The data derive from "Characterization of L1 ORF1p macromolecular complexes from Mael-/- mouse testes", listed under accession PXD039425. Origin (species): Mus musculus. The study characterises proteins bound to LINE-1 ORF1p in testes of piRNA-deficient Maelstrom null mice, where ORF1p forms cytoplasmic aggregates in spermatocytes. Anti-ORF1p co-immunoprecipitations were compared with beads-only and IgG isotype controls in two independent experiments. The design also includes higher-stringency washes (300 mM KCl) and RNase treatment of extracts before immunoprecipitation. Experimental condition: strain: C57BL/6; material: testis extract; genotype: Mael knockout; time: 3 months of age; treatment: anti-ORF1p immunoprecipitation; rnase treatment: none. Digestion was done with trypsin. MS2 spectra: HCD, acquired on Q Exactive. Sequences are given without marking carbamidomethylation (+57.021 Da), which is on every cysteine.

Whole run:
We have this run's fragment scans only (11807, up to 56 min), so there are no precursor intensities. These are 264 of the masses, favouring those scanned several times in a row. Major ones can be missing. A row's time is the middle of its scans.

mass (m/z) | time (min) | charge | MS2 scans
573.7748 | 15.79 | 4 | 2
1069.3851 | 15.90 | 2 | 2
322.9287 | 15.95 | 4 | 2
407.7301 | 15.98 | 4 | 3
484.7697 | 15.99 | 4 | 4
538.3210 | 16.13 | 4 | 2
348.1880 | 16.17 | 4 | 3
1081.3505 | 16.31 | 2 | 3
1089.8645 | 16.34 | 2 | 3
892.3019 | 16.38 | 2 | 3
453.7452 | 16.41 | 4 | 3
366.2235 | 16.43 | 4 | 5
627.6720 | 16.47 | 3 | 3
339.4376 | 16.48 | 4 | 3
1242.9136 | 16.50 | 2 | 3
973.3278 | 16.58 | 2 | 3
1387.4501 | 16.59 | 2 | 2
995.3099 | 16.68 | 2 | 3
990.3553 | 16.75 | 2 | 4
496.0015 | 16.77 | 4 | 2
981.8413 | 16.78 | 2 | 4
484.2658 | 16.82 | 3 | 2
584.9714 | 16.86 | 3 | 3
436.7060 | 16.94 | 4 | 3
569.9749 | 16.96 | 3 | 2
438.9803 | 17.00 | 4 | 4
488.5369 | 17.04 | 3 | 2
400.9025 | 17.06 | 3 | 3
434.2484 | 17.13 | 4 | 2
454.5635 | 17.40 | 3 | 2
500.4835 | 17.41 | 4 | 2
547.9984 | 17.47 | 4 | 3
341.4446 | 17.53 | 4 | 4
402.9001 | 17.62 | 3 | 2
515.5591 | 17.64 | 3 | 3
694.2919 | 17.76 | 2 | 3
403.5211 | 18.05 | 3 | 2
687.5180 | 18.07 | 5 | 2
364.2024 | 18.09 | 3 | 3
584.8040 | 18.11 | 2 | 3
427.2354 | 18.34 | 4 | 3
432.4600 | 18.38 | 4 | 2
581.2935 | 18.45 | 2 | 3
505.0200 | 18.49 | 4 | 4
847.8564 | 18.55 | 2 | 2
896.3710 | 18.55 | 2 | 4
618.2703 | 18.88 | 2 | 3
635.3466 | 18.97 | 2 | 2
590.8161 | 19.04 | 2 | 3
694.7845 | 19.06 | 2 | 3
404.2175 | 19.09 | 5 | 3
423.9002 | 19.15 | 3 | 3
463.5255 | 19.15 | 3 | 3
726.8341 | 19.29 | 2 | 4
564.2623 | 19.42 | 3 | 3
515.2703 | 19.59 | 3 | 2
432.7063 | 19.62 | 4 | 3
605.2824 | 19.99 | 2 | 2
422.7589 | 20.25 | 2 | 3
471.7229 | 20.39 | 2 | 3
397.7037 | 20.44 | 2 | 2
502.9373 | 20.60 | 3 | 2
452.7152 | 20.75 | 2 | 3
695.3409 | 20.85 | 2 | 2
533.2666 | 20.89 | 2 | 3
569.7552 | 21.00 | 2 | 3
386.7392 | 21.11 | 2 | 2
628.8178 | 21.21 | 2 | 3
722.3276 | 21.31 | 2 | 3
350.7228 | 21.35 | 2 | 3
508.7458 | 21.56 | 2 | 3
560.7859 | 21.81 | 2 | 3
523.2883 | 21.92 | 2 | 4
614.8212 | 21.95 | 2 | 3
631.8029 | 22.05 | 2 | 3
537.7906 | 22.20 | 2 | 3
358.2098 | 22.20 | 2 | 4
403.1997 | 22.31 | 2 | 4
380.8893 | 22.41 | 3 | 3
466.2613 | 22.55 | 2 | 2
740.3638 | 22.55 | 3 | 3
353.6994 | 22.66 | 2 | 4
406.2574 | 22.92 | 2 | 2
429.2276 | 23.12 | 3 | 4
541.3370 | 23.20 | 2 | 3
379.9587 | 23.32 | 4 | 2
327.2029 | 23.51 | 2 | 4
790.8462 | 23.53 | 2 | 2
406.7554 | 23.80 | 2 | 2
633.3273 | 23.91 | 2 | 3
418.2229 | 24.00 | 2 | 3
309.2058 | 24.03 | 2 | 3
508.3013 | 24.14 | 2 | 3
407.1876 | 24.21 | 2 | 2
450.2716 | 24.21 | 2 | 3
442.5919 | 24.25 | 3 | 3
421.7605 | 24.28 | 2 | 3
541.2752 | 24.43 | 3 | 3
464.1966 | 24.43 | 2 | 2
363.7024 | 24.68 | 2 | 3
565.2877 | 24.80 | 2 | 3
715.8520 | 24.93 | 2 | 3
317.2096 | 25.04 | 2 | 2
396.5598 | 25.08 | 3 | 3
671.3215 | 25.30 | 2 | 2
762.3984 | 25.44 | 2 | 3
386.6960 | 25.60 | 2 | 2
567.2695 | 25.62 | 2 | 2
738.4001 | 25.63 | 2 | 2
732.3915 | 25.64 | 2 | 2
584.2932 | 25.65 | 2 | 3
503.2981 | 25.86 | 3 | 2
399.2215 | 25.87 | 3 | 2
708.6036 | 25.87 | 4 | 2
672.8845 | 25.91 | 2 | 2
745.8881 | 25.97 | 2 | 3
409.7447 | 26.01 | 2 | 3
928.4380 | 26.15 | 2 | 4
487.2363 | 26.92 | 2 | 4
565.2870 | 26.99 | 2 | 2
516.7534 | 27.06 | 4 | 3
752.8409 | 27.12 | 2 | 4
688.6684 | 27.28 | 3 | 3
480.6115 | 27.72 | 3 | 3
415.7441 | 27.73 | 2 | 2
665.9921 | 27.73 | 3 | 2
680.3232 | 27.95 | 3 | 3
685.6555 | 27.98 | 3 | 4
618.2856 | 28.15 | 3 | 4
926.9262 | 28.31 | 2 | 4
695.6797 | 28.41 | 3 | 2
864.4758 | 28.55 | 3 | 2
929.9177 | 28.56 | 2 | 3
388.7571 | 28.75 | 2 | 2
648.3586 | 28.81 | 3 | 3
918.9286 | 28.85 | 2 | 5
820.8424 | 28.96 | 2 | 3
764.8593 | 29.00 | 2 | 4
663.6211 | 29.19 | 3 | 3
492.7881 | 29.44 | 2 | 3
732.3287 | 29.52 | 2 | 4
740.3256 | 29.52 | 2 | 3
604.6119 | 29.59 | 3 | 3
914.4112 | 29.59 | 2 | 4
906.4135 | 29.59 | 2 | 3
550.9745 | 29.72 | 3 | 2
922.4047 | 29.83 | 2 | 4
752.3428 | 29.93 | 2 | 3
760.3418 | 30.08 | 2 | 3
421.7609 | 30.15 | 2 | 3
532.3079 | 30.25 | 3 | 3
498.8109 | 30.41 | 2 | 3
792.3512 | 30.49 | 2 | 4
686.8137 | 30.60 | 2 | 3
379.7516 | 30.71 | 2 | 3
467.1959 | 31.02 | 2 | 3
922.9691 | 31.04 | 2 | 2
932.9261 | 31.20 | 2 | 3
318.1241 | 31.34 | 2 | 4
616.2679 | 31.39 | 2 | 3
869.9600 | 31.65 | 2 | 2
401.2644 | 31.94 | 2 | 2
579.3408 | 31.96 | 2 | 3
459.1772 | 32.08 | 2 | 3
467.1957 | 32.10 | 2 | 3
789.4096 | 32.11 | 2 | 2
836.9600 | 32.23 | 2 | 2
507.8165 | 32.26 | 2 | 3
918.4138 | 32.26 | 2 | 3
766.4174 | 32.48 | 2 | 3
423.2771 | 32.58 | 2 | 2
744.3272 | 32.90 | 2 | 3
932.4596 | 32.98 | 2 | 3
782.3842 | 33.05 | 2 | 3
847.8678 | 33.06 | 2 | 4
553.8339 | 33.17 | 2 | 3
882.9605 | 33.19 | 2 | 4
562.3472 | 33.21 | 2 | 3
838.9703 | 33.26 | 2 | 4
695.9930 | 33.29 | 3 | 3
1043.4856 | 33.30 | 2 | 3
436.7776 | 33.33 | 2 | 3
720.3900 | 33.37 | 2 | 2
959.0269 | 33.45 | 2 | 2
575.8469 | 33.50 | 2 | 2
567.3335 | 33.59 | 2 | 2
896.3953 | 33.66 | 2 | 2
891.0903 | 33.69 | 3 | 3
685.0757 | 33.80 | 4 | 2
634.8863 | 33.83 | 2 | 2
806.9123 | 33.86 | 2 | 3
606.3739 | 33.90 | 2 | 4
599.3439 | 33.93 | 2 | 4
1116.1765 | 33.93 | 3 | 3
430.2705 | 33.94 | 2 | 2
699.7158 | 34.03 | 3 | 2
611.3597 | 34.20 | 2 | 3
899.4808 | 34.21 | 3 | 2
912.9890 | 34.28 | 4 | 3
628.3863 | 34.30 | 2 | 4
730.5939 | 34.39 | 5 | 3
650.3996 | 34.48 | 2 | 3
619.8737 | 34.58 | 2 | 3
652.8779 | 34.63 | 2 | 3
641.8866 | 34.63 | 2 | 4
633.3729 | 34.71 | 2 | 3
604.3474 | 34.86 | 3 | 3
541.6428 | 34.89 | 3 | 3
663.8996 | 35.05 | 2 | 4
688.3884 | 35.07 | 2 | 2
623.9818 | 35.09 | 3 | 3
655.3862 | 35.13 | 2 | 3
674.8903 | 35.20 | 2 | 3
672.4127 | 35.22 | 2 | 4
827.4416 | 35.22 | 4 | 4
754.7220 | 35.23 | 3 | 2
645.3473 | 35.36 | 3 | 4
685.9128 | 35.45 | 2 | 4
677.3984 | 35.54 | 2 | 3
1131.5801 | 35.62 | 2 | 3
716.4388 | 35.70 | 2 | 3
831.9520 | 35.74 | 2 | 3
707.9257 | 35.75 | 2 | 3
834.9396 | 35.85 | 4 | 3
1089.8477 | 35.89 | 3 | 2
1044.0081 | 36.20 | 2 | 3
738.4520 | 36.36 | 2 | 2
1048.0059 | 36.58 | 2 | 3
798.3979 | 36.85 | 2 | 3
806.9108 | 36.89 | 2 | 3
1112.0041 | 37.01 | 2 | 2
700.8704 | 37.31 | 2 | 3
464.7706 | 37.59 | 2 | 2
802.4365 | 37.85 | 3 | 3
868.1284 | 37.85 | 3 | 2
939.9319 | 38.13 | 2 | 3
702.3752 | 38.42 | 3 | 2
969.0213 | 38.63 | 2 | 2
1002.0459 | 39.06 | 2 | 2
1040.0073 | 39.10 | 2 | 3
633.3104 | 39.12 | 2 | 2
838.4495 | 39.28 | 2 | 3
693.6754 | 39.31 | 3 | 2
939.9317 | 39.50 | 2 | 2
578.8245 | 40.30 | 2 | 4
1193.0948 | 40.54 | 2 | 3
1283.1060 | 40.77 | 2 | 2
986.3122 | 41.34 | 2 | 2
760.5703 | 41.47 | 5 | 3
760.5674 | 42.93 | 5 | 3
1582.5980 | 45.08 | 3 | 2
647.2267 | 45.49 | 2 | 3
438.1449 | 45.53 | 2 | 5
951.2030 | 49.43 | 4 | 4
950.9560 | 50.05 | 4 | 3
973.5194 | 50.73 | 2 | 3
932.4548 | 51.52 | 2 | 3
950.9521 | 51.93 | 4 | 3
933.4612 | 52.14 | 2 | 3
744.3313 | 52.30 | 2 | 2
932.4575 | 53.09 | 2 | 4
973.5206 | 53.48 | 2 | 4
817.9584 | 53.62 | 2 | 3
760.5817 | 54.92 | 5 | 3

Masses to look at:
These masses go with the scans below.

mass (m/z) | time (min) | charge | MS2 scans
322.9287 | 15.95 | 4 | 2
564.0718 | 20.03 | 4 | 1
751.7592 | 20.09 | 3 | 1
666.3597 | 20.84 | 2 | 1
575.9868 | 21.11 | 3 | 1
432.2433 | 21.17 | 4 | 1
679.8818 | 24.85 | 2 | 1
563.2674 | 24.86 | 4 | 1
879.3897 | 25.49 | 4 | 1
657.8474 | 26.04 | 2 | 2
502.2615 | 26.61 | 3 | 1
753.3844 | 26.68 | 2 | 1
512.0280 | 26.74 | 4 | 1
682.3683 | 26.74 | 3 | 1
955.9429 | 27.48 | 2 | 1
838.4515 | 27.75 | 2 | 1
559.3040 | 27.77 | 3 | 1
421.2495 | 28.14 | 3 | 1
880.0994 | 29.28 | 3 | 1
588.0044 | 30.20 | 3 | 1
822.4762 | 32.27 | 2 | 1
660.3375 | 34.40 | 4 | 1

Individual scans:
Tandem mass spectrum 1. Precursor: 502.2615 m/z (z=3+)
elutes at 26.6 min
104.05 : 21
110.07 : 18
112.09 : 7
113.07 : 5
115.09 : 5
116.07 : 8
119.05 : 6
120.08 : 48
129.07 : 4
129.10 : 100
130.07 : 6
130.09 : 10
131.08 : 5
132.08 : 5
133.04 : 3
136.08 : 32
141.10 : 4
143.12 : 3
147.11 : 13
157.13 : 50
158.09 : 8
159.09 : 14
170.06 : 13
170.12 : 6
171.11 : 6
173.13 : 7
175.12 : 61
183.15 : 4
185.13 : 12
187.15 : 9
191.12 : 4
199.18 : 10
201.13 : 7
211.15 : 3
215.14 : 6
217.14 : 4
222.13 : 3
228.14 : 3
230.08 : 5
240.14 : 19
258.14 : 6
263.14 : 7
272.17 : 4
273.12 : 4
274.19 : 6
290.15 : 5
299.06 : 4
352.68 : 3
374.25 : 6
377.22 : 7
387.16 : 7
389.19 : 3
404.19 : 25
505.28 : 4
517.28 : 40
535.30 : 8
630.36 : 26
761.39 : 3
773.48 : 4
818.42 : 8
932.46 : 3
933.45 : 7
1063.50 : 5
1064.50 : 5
Proposed peptide: AIEKMNGMLLNDR
Reliability: near certain, 99%
Fragment matches:
- 175.12: y1
- 157.13: a2
- 517.28: y4
- 630.36: y5
- 404.19: y3
- 104.05: immonium M
- 185.13: b2
- 158.09: y1-NH3
- 818.42: y7
- 387.16: y3-NH3
- 112.09: immonium R-NH3
- 1064.50: y9 iso1
- 290.15: y2
- 1063.50: y9
- 273.12: y2-NH3
- 932.46: y8
- 761.39: y6
- 389.19: internal EKM

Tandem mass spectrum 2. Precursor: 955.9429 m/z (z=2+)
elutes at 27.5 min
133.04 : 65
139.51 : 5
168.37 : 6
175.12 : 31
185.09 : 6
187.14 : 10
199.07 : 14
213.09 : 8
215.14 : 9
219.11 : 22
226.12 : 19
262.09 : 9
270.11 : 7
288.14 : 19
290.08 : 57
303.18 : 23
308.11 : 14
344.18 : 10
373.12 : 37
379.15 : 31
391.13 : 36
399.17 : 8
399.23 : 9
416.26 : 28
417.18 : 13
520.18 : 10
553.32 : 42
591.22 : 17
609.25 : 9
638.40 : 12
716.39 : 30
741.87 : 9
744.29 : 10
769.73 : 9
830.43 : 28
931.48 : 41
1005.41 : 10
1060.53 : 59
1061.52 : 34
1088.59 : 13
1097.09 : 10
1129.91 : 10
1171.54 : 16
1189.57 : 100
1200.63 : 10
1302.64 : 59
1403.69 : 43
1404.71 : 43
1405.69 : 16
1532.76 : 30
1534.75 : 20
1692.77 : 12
Proposed peptide: AFCETLEETNYHLQR
Reliability: near certain, 99%
Fragment matches:
- 1189.57: y9
- 133.04: immonium C(cam)
- 1302.64: y10
- 1060.53: y8
- 290.08: internal CE
- 1403.69: y11
- 553.32: y4
- 931.48: y7
- 373.12: internal CET-H2O
- 391.13: internal CET
- 379.15: b3
- 175.12: y1
- 716.39: y5
- 416.26: y3
- 830.43: y6
- 303.18: y2
- 219.11: b2
- 591.22: b5-H2O
- 308.11: internal FC
- 1692.77: y13
- 344.18: internal ETL
- 187.14: internal TL-CO
- 215.14: internal TL
- 262.09: internal CE-CO
- 399.23: y3-NH3

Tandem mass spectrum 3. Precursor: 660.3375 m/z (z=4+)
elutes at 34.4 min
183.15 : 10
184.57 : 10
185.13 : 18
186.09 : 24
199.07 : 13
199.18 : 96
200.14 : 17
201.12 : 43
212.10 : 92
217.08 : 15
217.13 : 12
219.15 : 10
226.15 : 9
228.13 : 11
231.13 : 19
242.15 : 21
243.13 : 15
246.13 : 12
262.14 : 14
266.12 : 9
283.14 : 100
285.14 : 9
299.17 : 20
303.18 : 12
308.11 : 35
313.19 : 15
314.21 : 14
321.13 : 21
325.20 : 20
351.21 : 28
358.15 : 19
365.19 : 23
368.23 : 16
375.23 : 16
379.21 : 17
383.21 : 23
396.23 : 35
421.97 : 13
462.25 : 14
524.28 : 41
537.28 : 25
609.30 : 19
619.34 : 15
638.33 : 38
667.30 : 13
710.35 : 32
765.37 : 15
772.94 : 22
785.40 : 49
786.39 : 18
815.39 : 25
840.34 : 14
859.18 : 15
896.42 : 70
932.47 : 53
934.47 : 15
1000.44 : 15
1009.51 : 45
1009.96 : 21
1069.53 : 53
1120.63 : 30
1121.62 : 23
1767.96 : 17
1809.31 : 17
Proposed peptide: LIPNAIQVCTDSEKHFFTSFGAR
Reliability: very likely, 90%
Fragment matches:
- 283.14: internal PNA
- 199.18: a2
- 932.47: y8
- 1069.53: y9
- 785.40: y7
- 524.28: internal PNAIQ
- 638.33: y6
- 396.23: internal IPNA
- 537.28: y5
- 815.39: y14++
- 299.17: internal NAI
- 313.19: internal AIQ
- 303.18: y3

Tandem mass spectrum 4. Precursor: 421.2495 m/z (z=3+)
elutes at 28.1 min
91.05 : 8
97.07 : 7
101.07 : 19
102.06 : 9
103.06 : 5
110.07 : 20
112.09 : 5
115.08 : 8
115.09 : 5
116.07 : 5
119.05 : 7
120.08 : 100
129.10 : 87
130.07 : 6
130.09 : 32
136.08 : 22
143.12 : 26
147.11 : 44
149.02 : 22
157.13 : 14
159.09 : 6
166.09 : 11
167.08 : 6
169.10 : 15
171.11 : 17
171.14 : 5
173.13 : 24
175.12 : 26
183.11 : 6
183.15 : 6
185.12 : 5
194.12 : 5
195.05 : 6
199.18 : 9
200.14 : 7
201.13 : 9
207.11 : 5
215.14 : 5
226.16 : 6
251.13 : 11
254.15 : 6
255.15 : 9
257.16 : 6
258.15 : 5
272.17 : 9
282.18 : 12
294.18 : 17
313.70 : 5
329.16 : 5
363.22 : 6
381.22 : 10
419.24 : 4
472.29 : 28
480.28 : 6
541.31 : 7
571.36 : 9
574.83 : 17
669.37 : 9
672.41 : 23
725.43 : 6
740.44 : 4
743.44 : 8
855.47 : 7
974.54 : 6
Proposed peptide: LGDRVLQVSFK
Reliability: near certain, 99%
Fragment matches:
- 120.08: immonium F
- 129.10: y1-H2O
- 147.11: y1
- 130.09: y1-NH3
- 143.12: a2
- 101.07: immonium Q
- 171.11: b2
- 574.83: y10++
- 294.18: y2
- 381.22: y3
- 541.31: b5
- 480.28: y4
- 112.09: immonium R-NH3
- 329.16: internal GDR
- 258.15: a3

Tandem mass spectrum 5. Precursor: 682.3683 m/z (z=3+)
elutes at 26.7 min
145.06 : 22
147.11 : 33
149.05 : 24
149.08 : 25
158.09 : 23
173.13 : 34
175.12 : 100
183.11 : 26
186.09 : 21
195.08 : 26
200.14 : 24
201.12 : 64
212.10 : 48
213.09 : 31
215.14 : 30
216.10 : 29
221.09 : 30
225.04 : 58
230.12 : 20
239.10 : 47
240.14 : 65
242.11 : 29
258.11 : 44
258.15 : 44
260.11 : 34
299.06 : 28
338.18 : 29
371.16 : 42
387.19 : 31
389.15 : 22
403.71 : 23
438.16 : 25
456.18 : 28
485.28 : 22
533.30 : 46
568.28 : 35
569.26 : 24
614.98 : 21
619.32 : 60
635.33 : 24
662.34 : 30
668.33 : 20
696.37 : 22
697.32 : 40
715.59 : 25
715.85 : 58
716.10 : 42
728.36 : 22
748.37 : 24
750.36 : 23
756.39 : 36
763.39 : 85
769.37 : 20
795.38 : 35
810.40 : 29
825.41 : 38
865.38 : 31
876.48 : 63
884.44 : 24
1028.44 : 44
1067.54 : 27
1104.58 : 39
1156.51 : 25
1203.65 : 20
Proposed peptide: QENTIKQVEVLTEKEEK
Reliability: near certain, 99%
Fragment matches:
- 763.39: y6
- 876.48: y7
- 533.30: y4
- 258.15: y2-H2O
- 258.11: b2
- 1104.58: y9
- 825.41: b7-NH3
- 568.28: b5-H2O
- 147.11: y1
- 387.19: y3-H2O
- 662.34: y5
- 456.18: b4-NH3
- 569.26: b5-NH3
- 485.28: internal KQVE
- 696.37: b6-H2O
- 230.12: a2
- 1203.65: y10

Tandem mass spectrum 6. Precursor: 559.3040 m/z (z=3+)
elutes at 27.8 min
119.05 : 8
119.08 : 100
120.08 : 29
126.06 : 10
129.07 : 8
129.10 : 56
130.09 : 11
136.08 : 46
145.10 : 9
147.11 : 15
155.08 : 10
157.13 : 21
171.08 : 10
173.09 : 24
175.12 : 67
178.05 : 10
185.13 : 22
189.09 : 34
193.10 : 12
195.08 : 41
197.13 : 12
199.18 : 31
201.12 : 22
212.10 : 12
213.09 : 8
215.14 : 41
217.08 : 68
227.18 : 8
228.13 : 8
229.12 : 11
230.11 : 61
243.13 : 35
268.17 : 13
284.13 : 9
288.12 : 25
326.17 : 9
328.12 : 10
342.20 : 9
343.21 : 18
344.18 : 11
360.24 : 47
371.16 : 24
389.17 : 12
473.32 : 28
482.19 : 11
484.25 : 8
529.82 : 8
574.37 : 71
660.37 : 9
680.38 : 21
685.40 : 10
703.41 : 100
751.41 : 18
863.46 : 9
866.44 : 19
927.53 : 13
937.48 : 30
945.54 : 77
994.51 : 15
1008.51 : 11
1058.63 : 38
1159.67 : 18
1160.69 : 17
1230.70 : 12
Proposed peptide: TQSEATLEIETLGKR
Reliability: near certain, 99%
Fragment matches:
- 703.41: y6
- 945.54: y8
- 574.37: y5
- 175.12: y1
- 230.11: b2
- 360.24: y3
- 1058.63: y9
- 473.32: y4
- 288.12: internal SEA
- 680.38: y12++
- 1159.67: y10
- 343.21: y3-NH3
- 927.53: y8-H2O
- 212.10: b2-H2O
- 1230.70: y11
- 389.17: internal SEAT
- 344.18: internal TLE
- 685.40: y6-H2O
- 326.17: internal TLE-H2O
- 529.82: y9++
- 213.09: b2-NH3

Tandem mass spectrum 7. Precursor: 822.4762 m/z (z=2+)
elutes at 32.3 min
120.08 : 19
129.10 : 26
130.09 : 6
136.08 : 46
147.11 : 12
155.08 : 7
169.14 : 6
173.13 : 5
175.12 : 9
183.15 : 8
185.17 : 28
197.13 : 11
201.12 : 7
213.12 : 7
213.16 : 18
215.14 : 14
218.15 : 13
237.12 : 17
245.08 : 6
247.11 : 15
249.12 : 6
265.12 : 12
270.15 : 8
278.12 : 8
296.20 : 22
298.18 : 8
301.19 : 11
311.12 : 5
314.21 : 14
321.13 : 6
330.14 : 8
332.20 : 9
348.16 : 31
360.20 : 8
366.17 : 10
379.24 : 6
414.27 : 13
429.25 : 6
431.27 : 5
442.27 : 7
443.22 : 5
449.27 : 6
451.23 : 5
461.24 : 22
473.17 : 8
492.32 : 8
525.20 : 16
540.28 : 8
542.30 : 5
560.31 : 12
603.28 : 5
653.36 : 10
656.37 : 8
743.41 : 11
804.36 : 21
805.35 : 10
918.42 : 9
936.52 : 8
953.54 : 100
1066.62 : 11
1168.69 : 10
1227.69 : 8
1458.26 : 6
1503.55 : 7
Proposed peptide: VLTYTIPISNQLGPK
Reliability: near certain, 99%
Fragment matches:
- 953.54: y9
- 136.08: immonium Y
- 348.16: internal TYT-H2O
- 185.17: a2
- 129.10: y1-H2O
- 296.20: b3-H2O
- 213.16: b2
- 314.21: b3
- 414.27: y4
- 560.31: b5-H2O
- 147.11: y1
- 1066.62: y10
- 301.19: y3
- 743.41: y7
- 366.17: internal TYT
- 653.36: internal PISNQL
- 298.18: internal PIS
- 540.28: internal PISNQ
- 656.37: y6
- 936.52: y9-NH3
- 330.14: internal SNQ
- 130.09: y1-NH3
- 443.22: internal ISNQ

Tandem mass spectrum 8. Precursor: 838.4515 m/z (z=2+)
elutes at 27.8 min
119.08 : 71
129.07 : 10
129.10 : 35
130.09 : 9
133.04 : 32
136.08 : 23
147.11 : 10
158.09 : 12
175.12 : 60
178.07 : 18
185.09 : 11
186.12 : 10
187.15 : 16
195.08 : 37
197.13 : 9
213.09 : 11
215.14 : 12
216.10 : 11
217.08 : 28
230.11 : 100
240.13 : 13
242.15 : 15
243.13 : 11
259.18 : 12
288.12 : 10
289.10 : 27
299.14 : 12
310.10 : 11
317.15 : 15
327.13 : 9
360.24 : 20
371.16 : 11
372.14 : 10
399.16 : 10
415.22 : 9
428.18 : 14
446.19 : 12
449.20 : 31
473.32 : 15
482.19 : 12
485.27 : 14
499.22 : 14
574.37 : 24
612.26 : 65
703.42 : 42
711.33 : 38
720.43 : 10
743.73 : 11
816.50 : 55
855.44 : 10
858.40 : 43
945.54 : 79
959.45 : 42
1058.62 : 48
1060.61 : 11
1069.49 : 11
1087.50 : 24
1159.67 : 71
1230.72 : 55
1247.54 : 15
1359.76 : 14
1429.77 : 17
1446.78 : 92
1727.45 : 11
Same neutral mass as scan 6, at another charge and at about the same time. Recurring here: scan 6's y3, y4, y5, y6, y8, y9, y10 and y11.
Proposed peptide: TQSEATLEIETLGKR
Reliability: near certain, 99%
Fragment matches:
- 230.11: b2
- 1446.78: y13
- 945.54: y8
- 1159.67: y10
- 175.12: y1
- 1230.72: y11
- 816.50: y7
- 1058.62: y9
- 703.42: y6
- 217.08: internal SE
- 574.37: y5
- 360.24: y3
- 1429.77: y13-NH3
- 187.15: internal TL-CO
- 317.15: b3
- 473.32: y4
- 428.18: b4-H2O
- 1359.76: y12
- 499.22: b5-H2O
- 446.19: b4
- 158.09: y1-NH3
- 215.14: internal TL
- 299.14: b3-H2O
- 243.13: internal LE
- 213.09: b2-NH3
- 216.10: internal QS
- 186.12: internal GK
- 288.12: internal SEA
- 197.13: internal TL-H2O
- 415.22: internal EATL

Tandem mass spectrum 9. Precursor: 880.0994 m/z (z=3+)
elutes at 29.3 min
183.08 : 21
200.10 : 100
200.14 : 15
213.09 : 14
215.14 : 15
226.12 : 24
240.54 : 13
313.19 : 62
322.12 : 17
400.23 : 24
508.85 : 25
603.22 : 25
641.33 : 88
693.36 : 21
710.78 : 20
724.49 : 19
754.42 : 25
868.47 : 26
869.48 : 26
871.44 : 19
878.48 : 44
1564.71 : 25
Proposed peptide: AQLMPQGQMMVNAQNQNLGPSPQR
Reliability: very likely, 90%
Fragment matches:
- 200.10: b2
- 641.33: y6
- 313.19: b3
- 869.48: y8 iso1
- 868.47: y8
- 754.42: y7
- 226.12: internal PQ
- 400.23: y3
- 183.08: b2-NH3

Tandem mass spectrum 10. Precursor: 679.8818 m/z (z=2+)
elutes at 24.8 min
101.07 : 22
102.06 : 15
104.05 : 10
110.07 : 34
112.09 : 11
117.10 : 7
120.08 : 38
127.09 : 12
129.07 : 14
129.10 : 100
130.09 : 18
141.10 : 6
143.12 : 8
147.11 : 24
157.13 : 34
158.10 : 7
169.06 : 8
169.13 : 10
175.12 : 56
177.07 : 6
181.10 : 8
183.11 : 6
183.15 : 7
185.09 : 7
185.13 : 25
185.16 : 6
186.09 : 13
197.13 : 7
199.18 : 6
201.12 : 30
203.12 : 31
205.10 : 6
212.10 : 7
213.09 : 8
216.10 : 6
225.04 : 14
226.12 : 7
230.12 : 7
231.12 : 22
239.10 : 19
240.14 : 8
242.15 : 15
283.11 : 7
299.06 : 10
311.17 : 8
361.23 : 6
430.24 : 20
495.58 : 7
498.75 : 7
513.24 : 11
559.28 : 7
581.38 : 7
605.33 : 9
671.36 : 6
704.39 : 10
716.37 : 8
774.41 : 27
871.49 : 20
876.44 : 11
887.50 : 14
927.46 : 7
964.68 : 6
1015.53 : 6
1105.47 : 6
Proposed peptide: MVLQLSKEPSAR
Reliability: near certain, 99%
Fragment matches:
- 175.12: y1
- 203.12: a2
- 774.41: y7
- 101.07: immonium Q
- 231.12: b2
- 430.24: y4
- 102.06: immonium E
- 887.50: y8
- 112.09: immonium R-NH3
- 104.05: immonium M
- 559.28: y5

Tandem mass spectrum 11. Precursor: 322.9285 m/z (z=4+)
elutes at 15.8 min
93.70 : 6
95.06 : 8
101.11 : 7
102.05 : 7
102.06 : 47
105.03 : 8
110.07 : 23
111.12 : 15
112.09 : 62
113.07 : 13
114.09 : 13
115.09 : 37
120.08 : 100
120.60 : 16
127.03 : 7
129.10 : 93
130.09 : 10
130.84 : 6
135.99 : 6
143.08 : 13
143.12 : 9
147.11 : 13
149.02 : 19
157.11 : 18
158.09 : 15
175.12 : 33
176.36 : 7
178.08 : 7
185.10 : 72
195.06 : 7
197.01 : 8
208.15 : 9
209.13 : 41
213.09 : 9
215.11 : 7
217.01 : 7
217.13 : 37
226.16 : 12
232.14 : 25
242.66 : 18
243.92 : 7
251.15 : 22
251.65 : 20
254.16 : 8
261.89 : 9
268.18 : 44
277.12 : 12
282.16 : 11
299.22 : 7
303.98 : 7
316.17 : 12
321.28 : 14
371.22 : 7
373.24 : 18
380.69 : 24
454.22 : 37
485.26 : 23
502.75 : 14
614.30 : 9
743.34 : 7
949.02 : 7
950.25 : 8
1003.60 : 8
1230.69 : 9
Proposed peptide: KRPFEENRGR
Reliability: near certain, 99%
Fragment matches:
- 120.08: immonium F
- 112.09: immonium R-NH3
- 102.06: immonium E
- 268.18: b2-NH3
- 454.22: y7++
- 175.12: y1
- 232.14: y2
- 380.69: y6++
- 485.26: y4-NH3
- 251.65: y4++
- 157.11: y1-H2O
- 158.09: y1-NH3
- 502.75: y8++
- 316.17: y5++
- 130.09: y3+++
- 614.30: y5-NH3
- 743.34: y6-NH3
- 101.11: a1
- 371.22: y3-NH3
- 215.11: y2-NH3

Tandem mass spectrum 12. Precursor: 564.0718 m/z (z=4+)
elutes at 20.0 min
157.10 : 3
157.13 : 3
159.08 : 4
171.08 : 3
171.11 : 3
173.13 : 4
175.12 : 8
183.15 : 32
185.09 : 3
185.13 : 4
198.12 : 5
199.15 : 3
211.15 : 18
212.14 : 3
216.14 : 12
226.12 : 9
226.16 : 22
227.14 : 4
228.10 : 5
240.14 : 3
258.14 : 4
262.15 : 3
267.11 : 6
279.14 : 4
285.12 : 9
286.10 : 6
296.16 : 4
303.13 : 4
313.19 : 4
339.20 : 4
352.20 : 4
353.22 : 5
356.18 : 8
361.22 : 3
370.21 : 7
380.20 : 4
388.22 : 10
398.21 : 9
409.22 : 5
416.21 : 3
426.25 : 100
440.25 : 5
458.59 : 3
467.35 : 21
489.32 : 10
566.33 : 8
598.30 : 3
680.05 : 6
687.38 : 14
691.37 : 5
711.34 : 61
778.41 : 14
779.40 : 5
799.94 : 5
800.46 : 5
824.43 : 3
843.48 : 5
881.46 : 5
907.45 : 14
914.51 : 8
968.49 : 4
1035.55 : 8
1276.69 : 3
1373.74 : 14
Proposed peptide: SKPLAASPKPGALKESSDKVSR
Reliability: near certain, 99%
Fragment matches:
- 1373.74: y13
- 687.38: y13++
- 907.45: y8
- 778.41: y7
- 216.14: b2
- 489.32: y4
- 226.12: internal PGA
- 175.12: y1
- 1035.55: y9
- 914.51: y18++
- 680.05: y20+++
- 198.12: b2-H2O
- 440.25: internal PLAAS
- 843.48: y16++
- 799.94: y15++
- 353.22: internal PLAA
- 691.37: y6
- 313.19: b3
- 339.20: internal PGAL
- 296.16: b3-NH3
- 157.10: b3++
- 262.15: y2
- 458.59: y13+++
- 361.22: y3
- 1276.69: y12

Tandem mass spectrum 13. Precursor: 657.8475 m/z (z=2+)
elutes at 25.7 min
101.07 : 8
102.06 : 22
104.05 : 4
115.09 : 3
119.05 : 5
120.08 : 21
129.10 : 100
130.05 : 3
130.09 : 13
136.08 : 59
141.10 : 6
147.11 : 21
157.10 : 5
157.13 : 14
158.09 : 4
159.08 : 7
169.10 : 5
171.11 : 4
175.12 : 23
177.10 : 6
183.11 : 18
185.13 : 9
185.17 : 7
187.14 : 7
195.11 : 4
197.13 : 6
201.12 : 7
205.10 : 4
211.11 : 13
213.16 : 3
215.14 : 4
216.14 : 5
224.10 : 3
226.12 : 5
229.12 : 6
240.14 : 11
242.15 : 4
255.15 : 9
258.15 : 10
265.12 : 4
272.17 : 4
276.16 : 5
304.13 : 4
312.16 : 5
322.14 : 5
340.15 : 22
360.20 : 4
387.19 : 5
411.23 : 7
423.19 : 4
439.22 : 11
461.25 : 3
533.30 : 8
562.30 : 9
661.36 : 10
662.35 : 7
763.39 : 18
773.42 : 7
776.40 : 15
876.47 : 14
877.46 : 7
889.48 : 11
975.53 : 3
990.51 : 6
Compared with scan 5, this peptide measures about 730.40 Da lighter. The peaks in common include scan 5's y1, y4, y6 and y7.
Proposed peptide: (-17.03)-QVEVLTEKEEK
Reliability: near certain, 99%
Fragment matches:
- 129.10: y1-H2O
- 102.06: immonium E
- 340.15: b3
- 147.11: y1
- 763.39: y6
- 183.11: a2
- 876.47: y7
- 211.11: b2
- 130.09: y1-NH3
- 439.22: b4
- 258.15: y2-H2O
- 101.07: immonium Q
- 533.30: y4
- 411.23: a4
- 276.16: y2
- 322.14: b3-H2O
- 387.19: y3-H2O
- 312.16: a3

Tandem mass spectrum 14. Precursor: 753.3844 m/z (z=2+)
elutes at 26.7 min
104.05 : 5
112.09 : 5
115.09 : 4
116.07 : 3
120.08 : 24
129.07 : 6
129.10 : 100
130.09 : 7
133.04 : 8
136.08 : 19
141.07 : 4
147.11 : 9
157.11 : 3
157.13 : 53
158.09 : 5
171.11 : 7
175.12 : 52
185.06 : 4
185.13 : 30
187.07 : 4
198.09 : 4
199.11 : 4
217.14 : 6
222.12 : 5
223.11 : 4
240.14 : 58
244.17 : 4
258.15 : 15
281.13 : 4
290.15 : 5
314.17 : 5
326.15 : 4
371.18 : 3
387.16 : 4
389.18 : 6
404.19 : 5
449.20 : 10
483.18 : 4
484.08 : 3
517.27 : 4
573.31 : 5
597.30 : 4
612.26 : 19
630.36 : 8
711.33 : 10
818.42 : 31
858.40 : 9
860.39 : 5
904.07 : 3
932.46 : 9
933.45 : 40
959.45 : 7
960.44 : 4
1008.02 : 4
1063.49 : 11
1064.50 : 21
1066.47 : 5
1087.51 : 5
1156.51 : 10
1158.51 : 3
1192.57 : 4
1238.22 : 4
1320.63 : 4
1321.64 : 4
Relative to scan 1, the neutral mass is about 0.99 Da heavier. Shared peaks include that scan's b2, y1, y2, y3, y4, y5 and y7. Moved by the same mass: that scan's y8 to 933.45, y9 to 1064.50.
Proposed peptide: AIEKMN(+0.98)GMLLNDR
Reliability: very likely, 90%
Fragment matches:
- 157.13: a2
- 175.12: y1
- 933.45: y8
- 818.42: y7
- 185.13: b2
- 1064.50: y9
- 858.40: b8-H2O
- 630.36: y5
- 389.18: internal EKM
- 158.09: y1-NH3
- 104.05: immonium M
- 404.19: y3
- 112.09: immonium R-NH3
- 573.31: b5
- 290.15: y2
- 314.17: b3
- 387.16: y3-NH3
- 1321.64: y11
- 1192.57: y10
- 517.27: y4
- 157.11: y1-H2O
- 371.18: internal EKM-H2O

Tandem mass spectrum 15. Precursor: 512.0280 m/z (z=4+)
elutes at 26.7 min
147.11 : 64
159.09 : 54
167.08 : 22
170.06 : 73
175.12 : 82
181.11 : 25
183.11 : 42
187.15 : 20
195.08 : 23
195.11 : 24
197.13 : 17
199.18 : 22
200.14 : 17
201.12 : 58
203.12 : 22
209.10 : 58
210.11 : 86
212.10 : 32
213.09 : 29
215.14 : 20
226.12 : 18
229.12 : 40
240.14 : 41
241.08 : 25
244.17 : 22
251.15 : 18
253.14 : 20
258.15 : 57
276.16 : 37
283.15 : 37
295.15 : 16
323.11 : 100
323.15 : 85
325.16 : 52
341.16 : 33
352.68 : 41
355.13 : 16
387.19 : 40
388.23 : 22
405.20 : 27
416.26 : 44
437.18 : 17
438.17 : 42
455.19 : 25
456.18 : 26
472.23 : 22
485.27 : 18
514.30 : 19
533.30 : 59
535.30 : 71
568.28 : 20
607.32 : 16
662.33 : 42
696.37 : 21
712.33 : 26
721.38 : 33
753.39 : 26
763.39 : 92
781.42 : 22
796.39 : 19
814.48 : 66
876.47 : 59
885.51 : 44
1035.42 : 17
Same neutral mass as scan 5, at another charge and at about the same time. Shared peaks include that scan's y1, y4, y5, y6 and y7.
Proposed peptide: QENTIKQVEVLTEKEEK
Reliability: very likely, 90%
Fragment matches:
- 763.39: y6
- 147.11: y1
- 876.47: y7
- 533.30: y4
- 258.15: y2-H2O
- 662.33: y5
- 387.19: y3-H2O
- 276.16: y2
- 405.20: y3
- 456.18: b4-NH3
- 241.08: b2-NH3
- 455.19: b4-H2O
- 696.37: b6-H2O
- 568.28: b5-H2O
- 485.27: internal KQVE
- 355.13: b3-NH3

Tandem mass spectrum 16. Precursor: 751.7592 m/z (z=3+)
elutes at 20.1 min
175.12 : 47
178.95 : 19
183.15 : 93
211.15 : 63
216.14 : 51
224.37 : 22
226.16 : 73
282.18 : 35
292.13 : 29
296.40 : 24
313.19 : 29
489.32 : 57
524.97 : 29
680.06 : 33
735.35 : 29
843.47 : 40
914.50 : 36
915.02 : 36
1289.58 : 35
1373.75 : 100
The same neutral mass as scan 12, in a different charge state and at about the same time. Recurring here: scan 12's b2, b3, y1, y4, y13, y16++, y18++ and y20+++.
Proposed peptide: SKPLAASPKPGALKESSDKVSR
Reliability: very likely, 90%
Fragment matches:
- 1373.75: y13
- 183.15: internal PL-CO
- 226.16: internal KP
- 211.15: internal PL
- 489.32: y4
- 216.14: b2
- 175.12: y1
- 843.47: y16++
- 914.50: y18++
- 282.18: internal PLA
- 680.06: y20+++
- 313.19: b3

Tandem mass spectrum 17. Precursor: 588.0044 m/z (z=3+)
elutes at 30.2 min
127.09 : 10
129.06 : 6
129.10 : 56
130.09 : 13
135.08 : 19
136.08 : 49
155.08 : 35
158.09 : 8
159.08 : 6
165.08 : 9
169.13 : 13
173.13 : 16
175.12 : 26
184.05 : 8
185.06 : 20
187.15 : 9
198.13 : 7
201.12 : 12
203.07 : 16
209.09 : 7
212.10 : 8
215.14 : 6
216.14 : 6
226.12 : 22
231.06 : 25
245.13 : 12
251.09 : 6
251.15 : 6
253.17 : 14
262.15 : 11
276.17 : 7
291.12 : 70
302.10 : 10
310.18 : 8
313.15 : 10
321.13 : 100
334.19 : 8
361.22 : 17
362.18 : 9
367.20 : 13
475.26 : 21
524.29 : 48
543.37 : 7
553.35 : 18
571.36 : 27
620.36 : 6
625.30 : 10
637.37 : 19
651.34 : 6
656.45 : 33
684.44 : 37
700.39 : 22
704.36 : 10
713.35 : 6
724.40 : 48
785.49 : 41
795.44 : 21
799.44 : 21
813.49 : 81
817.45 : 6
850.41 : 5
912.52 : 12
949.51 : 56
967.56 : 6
Proposed peptide: IRTLSLEPGASLYVSR
Reliability: near certain, 99%
Fragment matches:
- 813.49: b7
- 949.51: y9
- 136.08: immonium Y
- 524.29: y4
- 724.40: y6
- 785.49: a7
- 684.44: b6
- 155.08: internal PG
- 656.45: a6
- 571.36: b5
- 175.12: y1
- 226.12: internal PGA
- 475.26: y9++
- 795.44: y7
- 637.37: y5
- 553.35: b5-H2O
- 361.22: y3
- 173.13: internal LS-CO
- 253.17: b2-NH3
- 245.13: y2-NH3
- 201.12: internal LS
- 262.15: y2
- 313.15: internal PGAS
- 127.09: b2-NH3++
- 187.15: internal TL-CO
- 158.09: y1-NH3
- 543.37: a5
- 967.56: b9
- 215.14: internal TL
- 159.08: internal AS
Looks chimeric with: DDASKPVHLTAFLGYK [z=3] - b2 231.06, b3 302.10, y2 310.18, y3 367.20, b7 713.35, y7 799.44, b8 850.41, y8 912.52

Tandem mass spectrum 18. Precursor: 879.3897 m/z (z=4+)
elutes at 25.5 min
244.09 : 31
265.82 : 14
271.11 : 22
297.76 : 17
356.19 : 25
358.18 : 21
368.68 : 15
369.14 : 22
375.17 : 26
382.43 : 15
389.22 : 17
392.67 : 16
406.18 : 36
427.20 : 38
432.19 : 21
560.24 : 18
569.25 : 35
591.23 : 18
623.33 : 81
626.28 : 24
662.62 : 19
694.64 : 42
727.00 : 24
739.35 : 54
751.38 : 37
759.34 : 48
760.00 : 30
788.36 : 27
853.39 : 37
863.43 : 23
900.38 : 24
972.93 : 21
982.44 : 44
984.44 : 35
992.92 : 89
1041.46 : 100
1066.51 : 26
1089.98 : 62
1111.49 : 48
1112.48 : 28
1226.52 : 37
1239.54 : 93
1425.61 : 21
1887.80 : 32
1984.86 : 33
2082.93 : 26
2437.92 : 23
Proposed peptide: GHPNYGLNEEQPPPPPYSDQACGEEQPVRHD
Reliability: near certain, 99%
Fragment matches:
- 1041.46: y18++
- 1239.54: b11
- 992.92: y17++
- 623.33: y5
- 1089.98: y19++
- 739.35: b7
- 759.34: y20+++
- 1111.49: b10
- 982.44: b9
- 694.64: y18+++
- 427.20: y3
- 853.39: b8
- 751.38: y6
- 1226.52: y10
- 406.18: b4
- 569.25: b5
- 1984.86: y17
- 1887.80: y16
- 244.09: internal NE
- 1066.51: y9
- 375.17: internal PNY
- 727.00: y19+++
- 626.28: b6
- 271.11: y2
- 432.19: internal PNYG
- 1425.61: y12
- 358.18: internal PPY
- 560.24: internal PPYSD
- 389.22: internal PPPP

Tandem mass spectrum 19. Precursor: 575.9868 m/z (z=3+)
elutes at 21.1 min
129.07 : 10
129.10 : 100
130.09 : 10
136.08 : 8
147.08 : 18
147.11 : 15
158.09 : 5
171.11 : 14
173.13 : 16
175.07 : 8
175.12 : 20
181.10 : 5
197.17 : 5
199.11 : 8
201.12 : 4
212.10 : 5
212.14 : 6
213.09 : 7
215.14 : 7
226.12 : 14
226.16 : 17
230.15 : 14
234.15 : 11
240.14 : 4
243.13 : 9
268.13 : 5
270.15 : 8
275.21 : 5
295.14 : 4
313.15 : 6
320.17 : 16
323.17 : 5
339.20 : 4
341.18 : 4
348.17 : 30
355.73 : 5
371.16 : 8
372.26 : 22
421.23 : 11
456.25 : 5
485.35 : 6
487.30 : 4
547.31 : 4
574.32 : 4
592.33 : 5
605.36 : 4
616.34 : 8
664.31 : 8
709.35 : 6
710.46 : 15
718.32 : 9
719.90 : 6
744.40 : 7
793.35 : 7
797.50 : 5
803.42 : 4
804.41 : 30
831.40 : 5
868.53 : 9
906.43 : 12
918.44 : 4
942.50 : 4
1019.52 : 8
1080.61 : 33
Proposed peptide: SSIETKPDASPQLPKK
Reliability: near certain, 99%
Fragment matches:
- 129.10: y1-H2O
- 1080.61: y10
- 372.26: y3
- 147.08: a2
- 147.11: y1
- 710.46: y6
- 130.09: y1-NH3
- 868.53: y8
- 270.15: b3-H2O
- 175.07: b2
- 371.16: internal PDAS
- 485.35: y4
- 719.90: y13++
- 313.15: internal SPQ
- 456.25: internal ETKP
- 275.21: y2
- 355.73: y6++
- 797.50: y7
- 295.14: internal SPQ-H2O
- 339.20: internal PQL
- 341.18: internal KPD

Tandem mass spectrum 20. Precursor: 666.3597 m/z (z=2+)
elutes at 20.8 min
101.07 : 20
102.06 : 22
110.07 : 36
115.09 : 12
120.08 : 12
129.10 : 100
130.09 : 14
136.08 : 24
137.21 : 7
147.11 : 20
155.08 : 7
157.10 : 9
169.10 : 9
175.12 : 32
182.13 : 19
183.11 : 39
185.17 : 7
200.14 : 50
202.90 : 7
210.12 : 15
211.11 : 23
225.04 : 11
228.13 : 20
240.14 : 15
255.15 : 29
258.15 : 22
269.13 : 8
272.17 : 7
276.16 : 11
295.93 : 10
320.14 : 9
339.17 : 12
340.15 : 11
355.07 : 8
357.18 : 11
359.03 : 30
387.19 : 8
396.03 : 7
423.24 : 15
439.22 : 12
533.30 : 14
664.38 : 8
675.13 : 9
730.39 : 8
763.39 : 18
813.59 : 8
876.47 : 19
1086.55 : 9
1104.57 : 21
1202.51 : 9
Compared with scan 13, this peptide measures about 17.02 Da heavier. Recurring here: that scan's y1, y2, y4, y6 and y7. Moved by the same mass: that scan's b2 to 228.13, b3 to 357.18.
Proposed peptide: QVEVLTEKEEK
Reliability: near certain, 99%
Fragment matches:
- 129.10: y1-H2O
- 200.14: a2
- 211.11: b2-NH3
- 102.06: immonium E
- 258.15: y2-H2O
- 1104.57: y9
- 101.07: a1
- 147.11: y1
- 228.13: b2
- 876.47: y7
- 763.39: y6
- 210.12: b2-H2O
- 533.30: y4
- 130.09: y1-NH3
- 439.22: b4-NH3
- 339.17: b3-H2O
- 357.18: b3
- 276.16: y2
- 340.15: b3-NH3
- 387.19: y3-H2O

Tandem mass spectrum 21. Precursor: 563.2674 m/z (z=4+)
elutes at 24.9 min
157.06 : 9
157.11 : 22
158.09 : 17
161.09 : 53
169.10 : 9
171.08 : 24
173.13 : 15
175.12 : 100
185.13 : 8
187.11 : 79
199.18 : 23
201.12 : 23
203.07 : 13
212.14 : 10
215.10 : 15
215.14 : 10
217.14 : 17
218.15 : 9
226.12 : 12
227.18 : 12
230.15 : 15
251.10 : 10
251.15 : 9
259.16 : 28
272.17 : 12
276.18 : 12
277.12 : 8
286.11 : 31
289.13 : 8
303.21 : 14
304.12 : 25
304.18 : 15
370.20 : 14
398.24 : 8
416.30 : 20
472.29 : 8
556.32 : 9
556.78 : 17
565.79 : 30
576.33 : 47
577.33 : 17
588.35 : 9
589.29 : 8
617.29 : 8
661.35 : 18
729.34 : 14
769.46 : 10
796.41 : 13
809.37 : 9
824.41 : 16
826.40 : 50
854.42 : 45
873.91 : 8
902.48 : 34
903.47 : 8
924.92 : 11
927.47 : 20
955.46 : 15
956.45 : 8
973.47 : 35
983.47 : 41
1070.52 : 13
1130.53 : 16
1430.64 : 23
Proposed peptide: TSDVTSTKGNEFEDYCLKR
Reliability: near certain, 99%
Fragment matches:
- 175.12: y1
- 187.11: internal DV-CO
- 161.09: a2
- 576.33: y4
- 854.42: y6
- 983.47: y7
- 973.47: b10-H2O
- 286.11: b3-H2O
- 304.12: b3
- 171.08: b2-H2O
- 201.12: internal VT
- 1430.64: y11
- 157.11: y1-H2O
- 416.30: y3
- 158.09: y1-NH3
- 1130.53: y8
- 173.13: internal VT-CO
- 215.10: internal DV
- 230.15: internal TK
- 303.21: y2
- 370.20: y5++
- 203.07: internal SD
- 212.14: internal TK-H2O
- 277.12: internal EF
- 873.91: y14++

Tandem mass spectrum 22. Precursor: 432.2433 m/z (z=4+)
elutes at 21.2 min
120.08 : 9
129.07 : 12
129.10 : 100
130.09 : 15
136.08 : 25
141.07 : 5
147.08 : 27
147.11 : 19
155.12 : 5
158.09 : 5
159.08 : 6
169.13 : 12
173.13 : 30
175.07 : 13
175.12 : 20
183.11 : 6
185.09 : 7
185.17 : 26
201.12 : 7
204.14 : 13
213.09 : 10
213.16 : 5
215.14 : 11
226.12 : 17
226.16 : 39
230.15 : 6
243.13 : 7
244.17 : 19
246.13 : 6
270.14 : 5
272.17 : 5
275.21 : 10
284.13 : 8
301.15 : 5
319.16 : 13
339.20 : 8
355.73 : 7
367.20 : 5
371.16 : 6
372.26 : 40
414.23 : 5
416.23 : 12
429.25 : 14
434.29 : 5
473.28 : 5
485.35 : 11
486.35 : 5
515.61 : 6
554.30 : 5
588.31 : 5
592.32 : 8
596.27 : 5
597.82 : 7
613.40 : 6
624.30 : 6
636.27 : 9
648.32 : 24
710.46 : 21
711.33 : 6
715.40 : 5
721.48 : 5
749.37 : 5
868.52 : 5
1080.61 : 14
The same neutral mass as scan 19, at another charge and at about the same time. Recurring here: that scan's y1, y2, y3, y4, y6, y6++, y8 and y10.
Proposed peptide: SSIETKPDASPQLPKK
Reliability: near certain, 99%
Fragment matches:
- 129.10: y1-H2O
- 372.26: y3
- 147.08: a2
- 710.46: y6
- 147.11: y1
- 130.09: y1-NH3
- 1080.61: y10
- 175.07: b2
- 485.35: y4
- 275.21: y2
- 339.20: internal PQL
- 284.13: internal PDA
- 355.73: y6++
- 371.16: internal PDAS
- 613.40: y5
- 868.52: y8
- 596.27: internal PDASPQ
- 270.14: b3-H2O

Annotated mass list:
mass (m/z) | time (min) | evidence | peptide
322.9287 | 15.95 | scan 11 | KRPFEENRGR
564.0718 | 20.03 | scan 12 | SKPLAASPKPGALKESSDKVSR
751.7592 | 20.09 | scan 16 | SKPLAASPKPGALKESSDKVSR
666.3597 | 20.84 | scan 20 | QVEVLTEKEEK
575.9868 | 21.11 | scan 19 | SSIETKPDASPQLPKK
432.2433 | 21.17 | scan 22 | SSIETKPDASPQLPKK
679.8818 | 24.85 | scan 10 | MVLQLSKEPSAR
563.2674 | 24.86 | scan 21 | TSDVTSTKGNEFEDYCLKR
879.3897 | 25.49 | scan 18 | GHPNYGLNEEQPPPPPYSDQACGEEQPVRHD
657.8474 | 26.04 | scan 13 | (-17.03)-QVEVLTEKEEK
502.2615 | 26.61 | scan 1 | AIEKMNGMLLNDR
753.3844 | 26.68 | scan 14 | AIEKMN(+0.98)GMLLNDR
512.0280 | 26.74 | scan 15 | QENTIKQVEVLTEKEEK
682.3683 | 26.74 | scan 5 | QENTIKQVEVLTEKEEK
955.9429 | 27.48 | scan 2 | AFCETLEETNYHLQR
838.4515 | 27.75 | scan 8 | TQSEATLEIETLGKR
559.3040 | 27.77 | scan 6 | TQSEATLEIETLGKR
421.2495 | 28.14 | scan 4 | LGDRVLQVSFK
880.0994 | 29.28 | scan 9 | AQLMPQGQMMVNAQNQNLGPSPQR
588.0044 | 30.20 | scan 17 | IRTLSLEPGASLYVSR
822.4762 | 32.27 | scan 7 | VLTYTIPISNQLGPK
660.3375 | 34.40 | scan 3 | LIPNAIQVCTDSEKHFFTSFGAR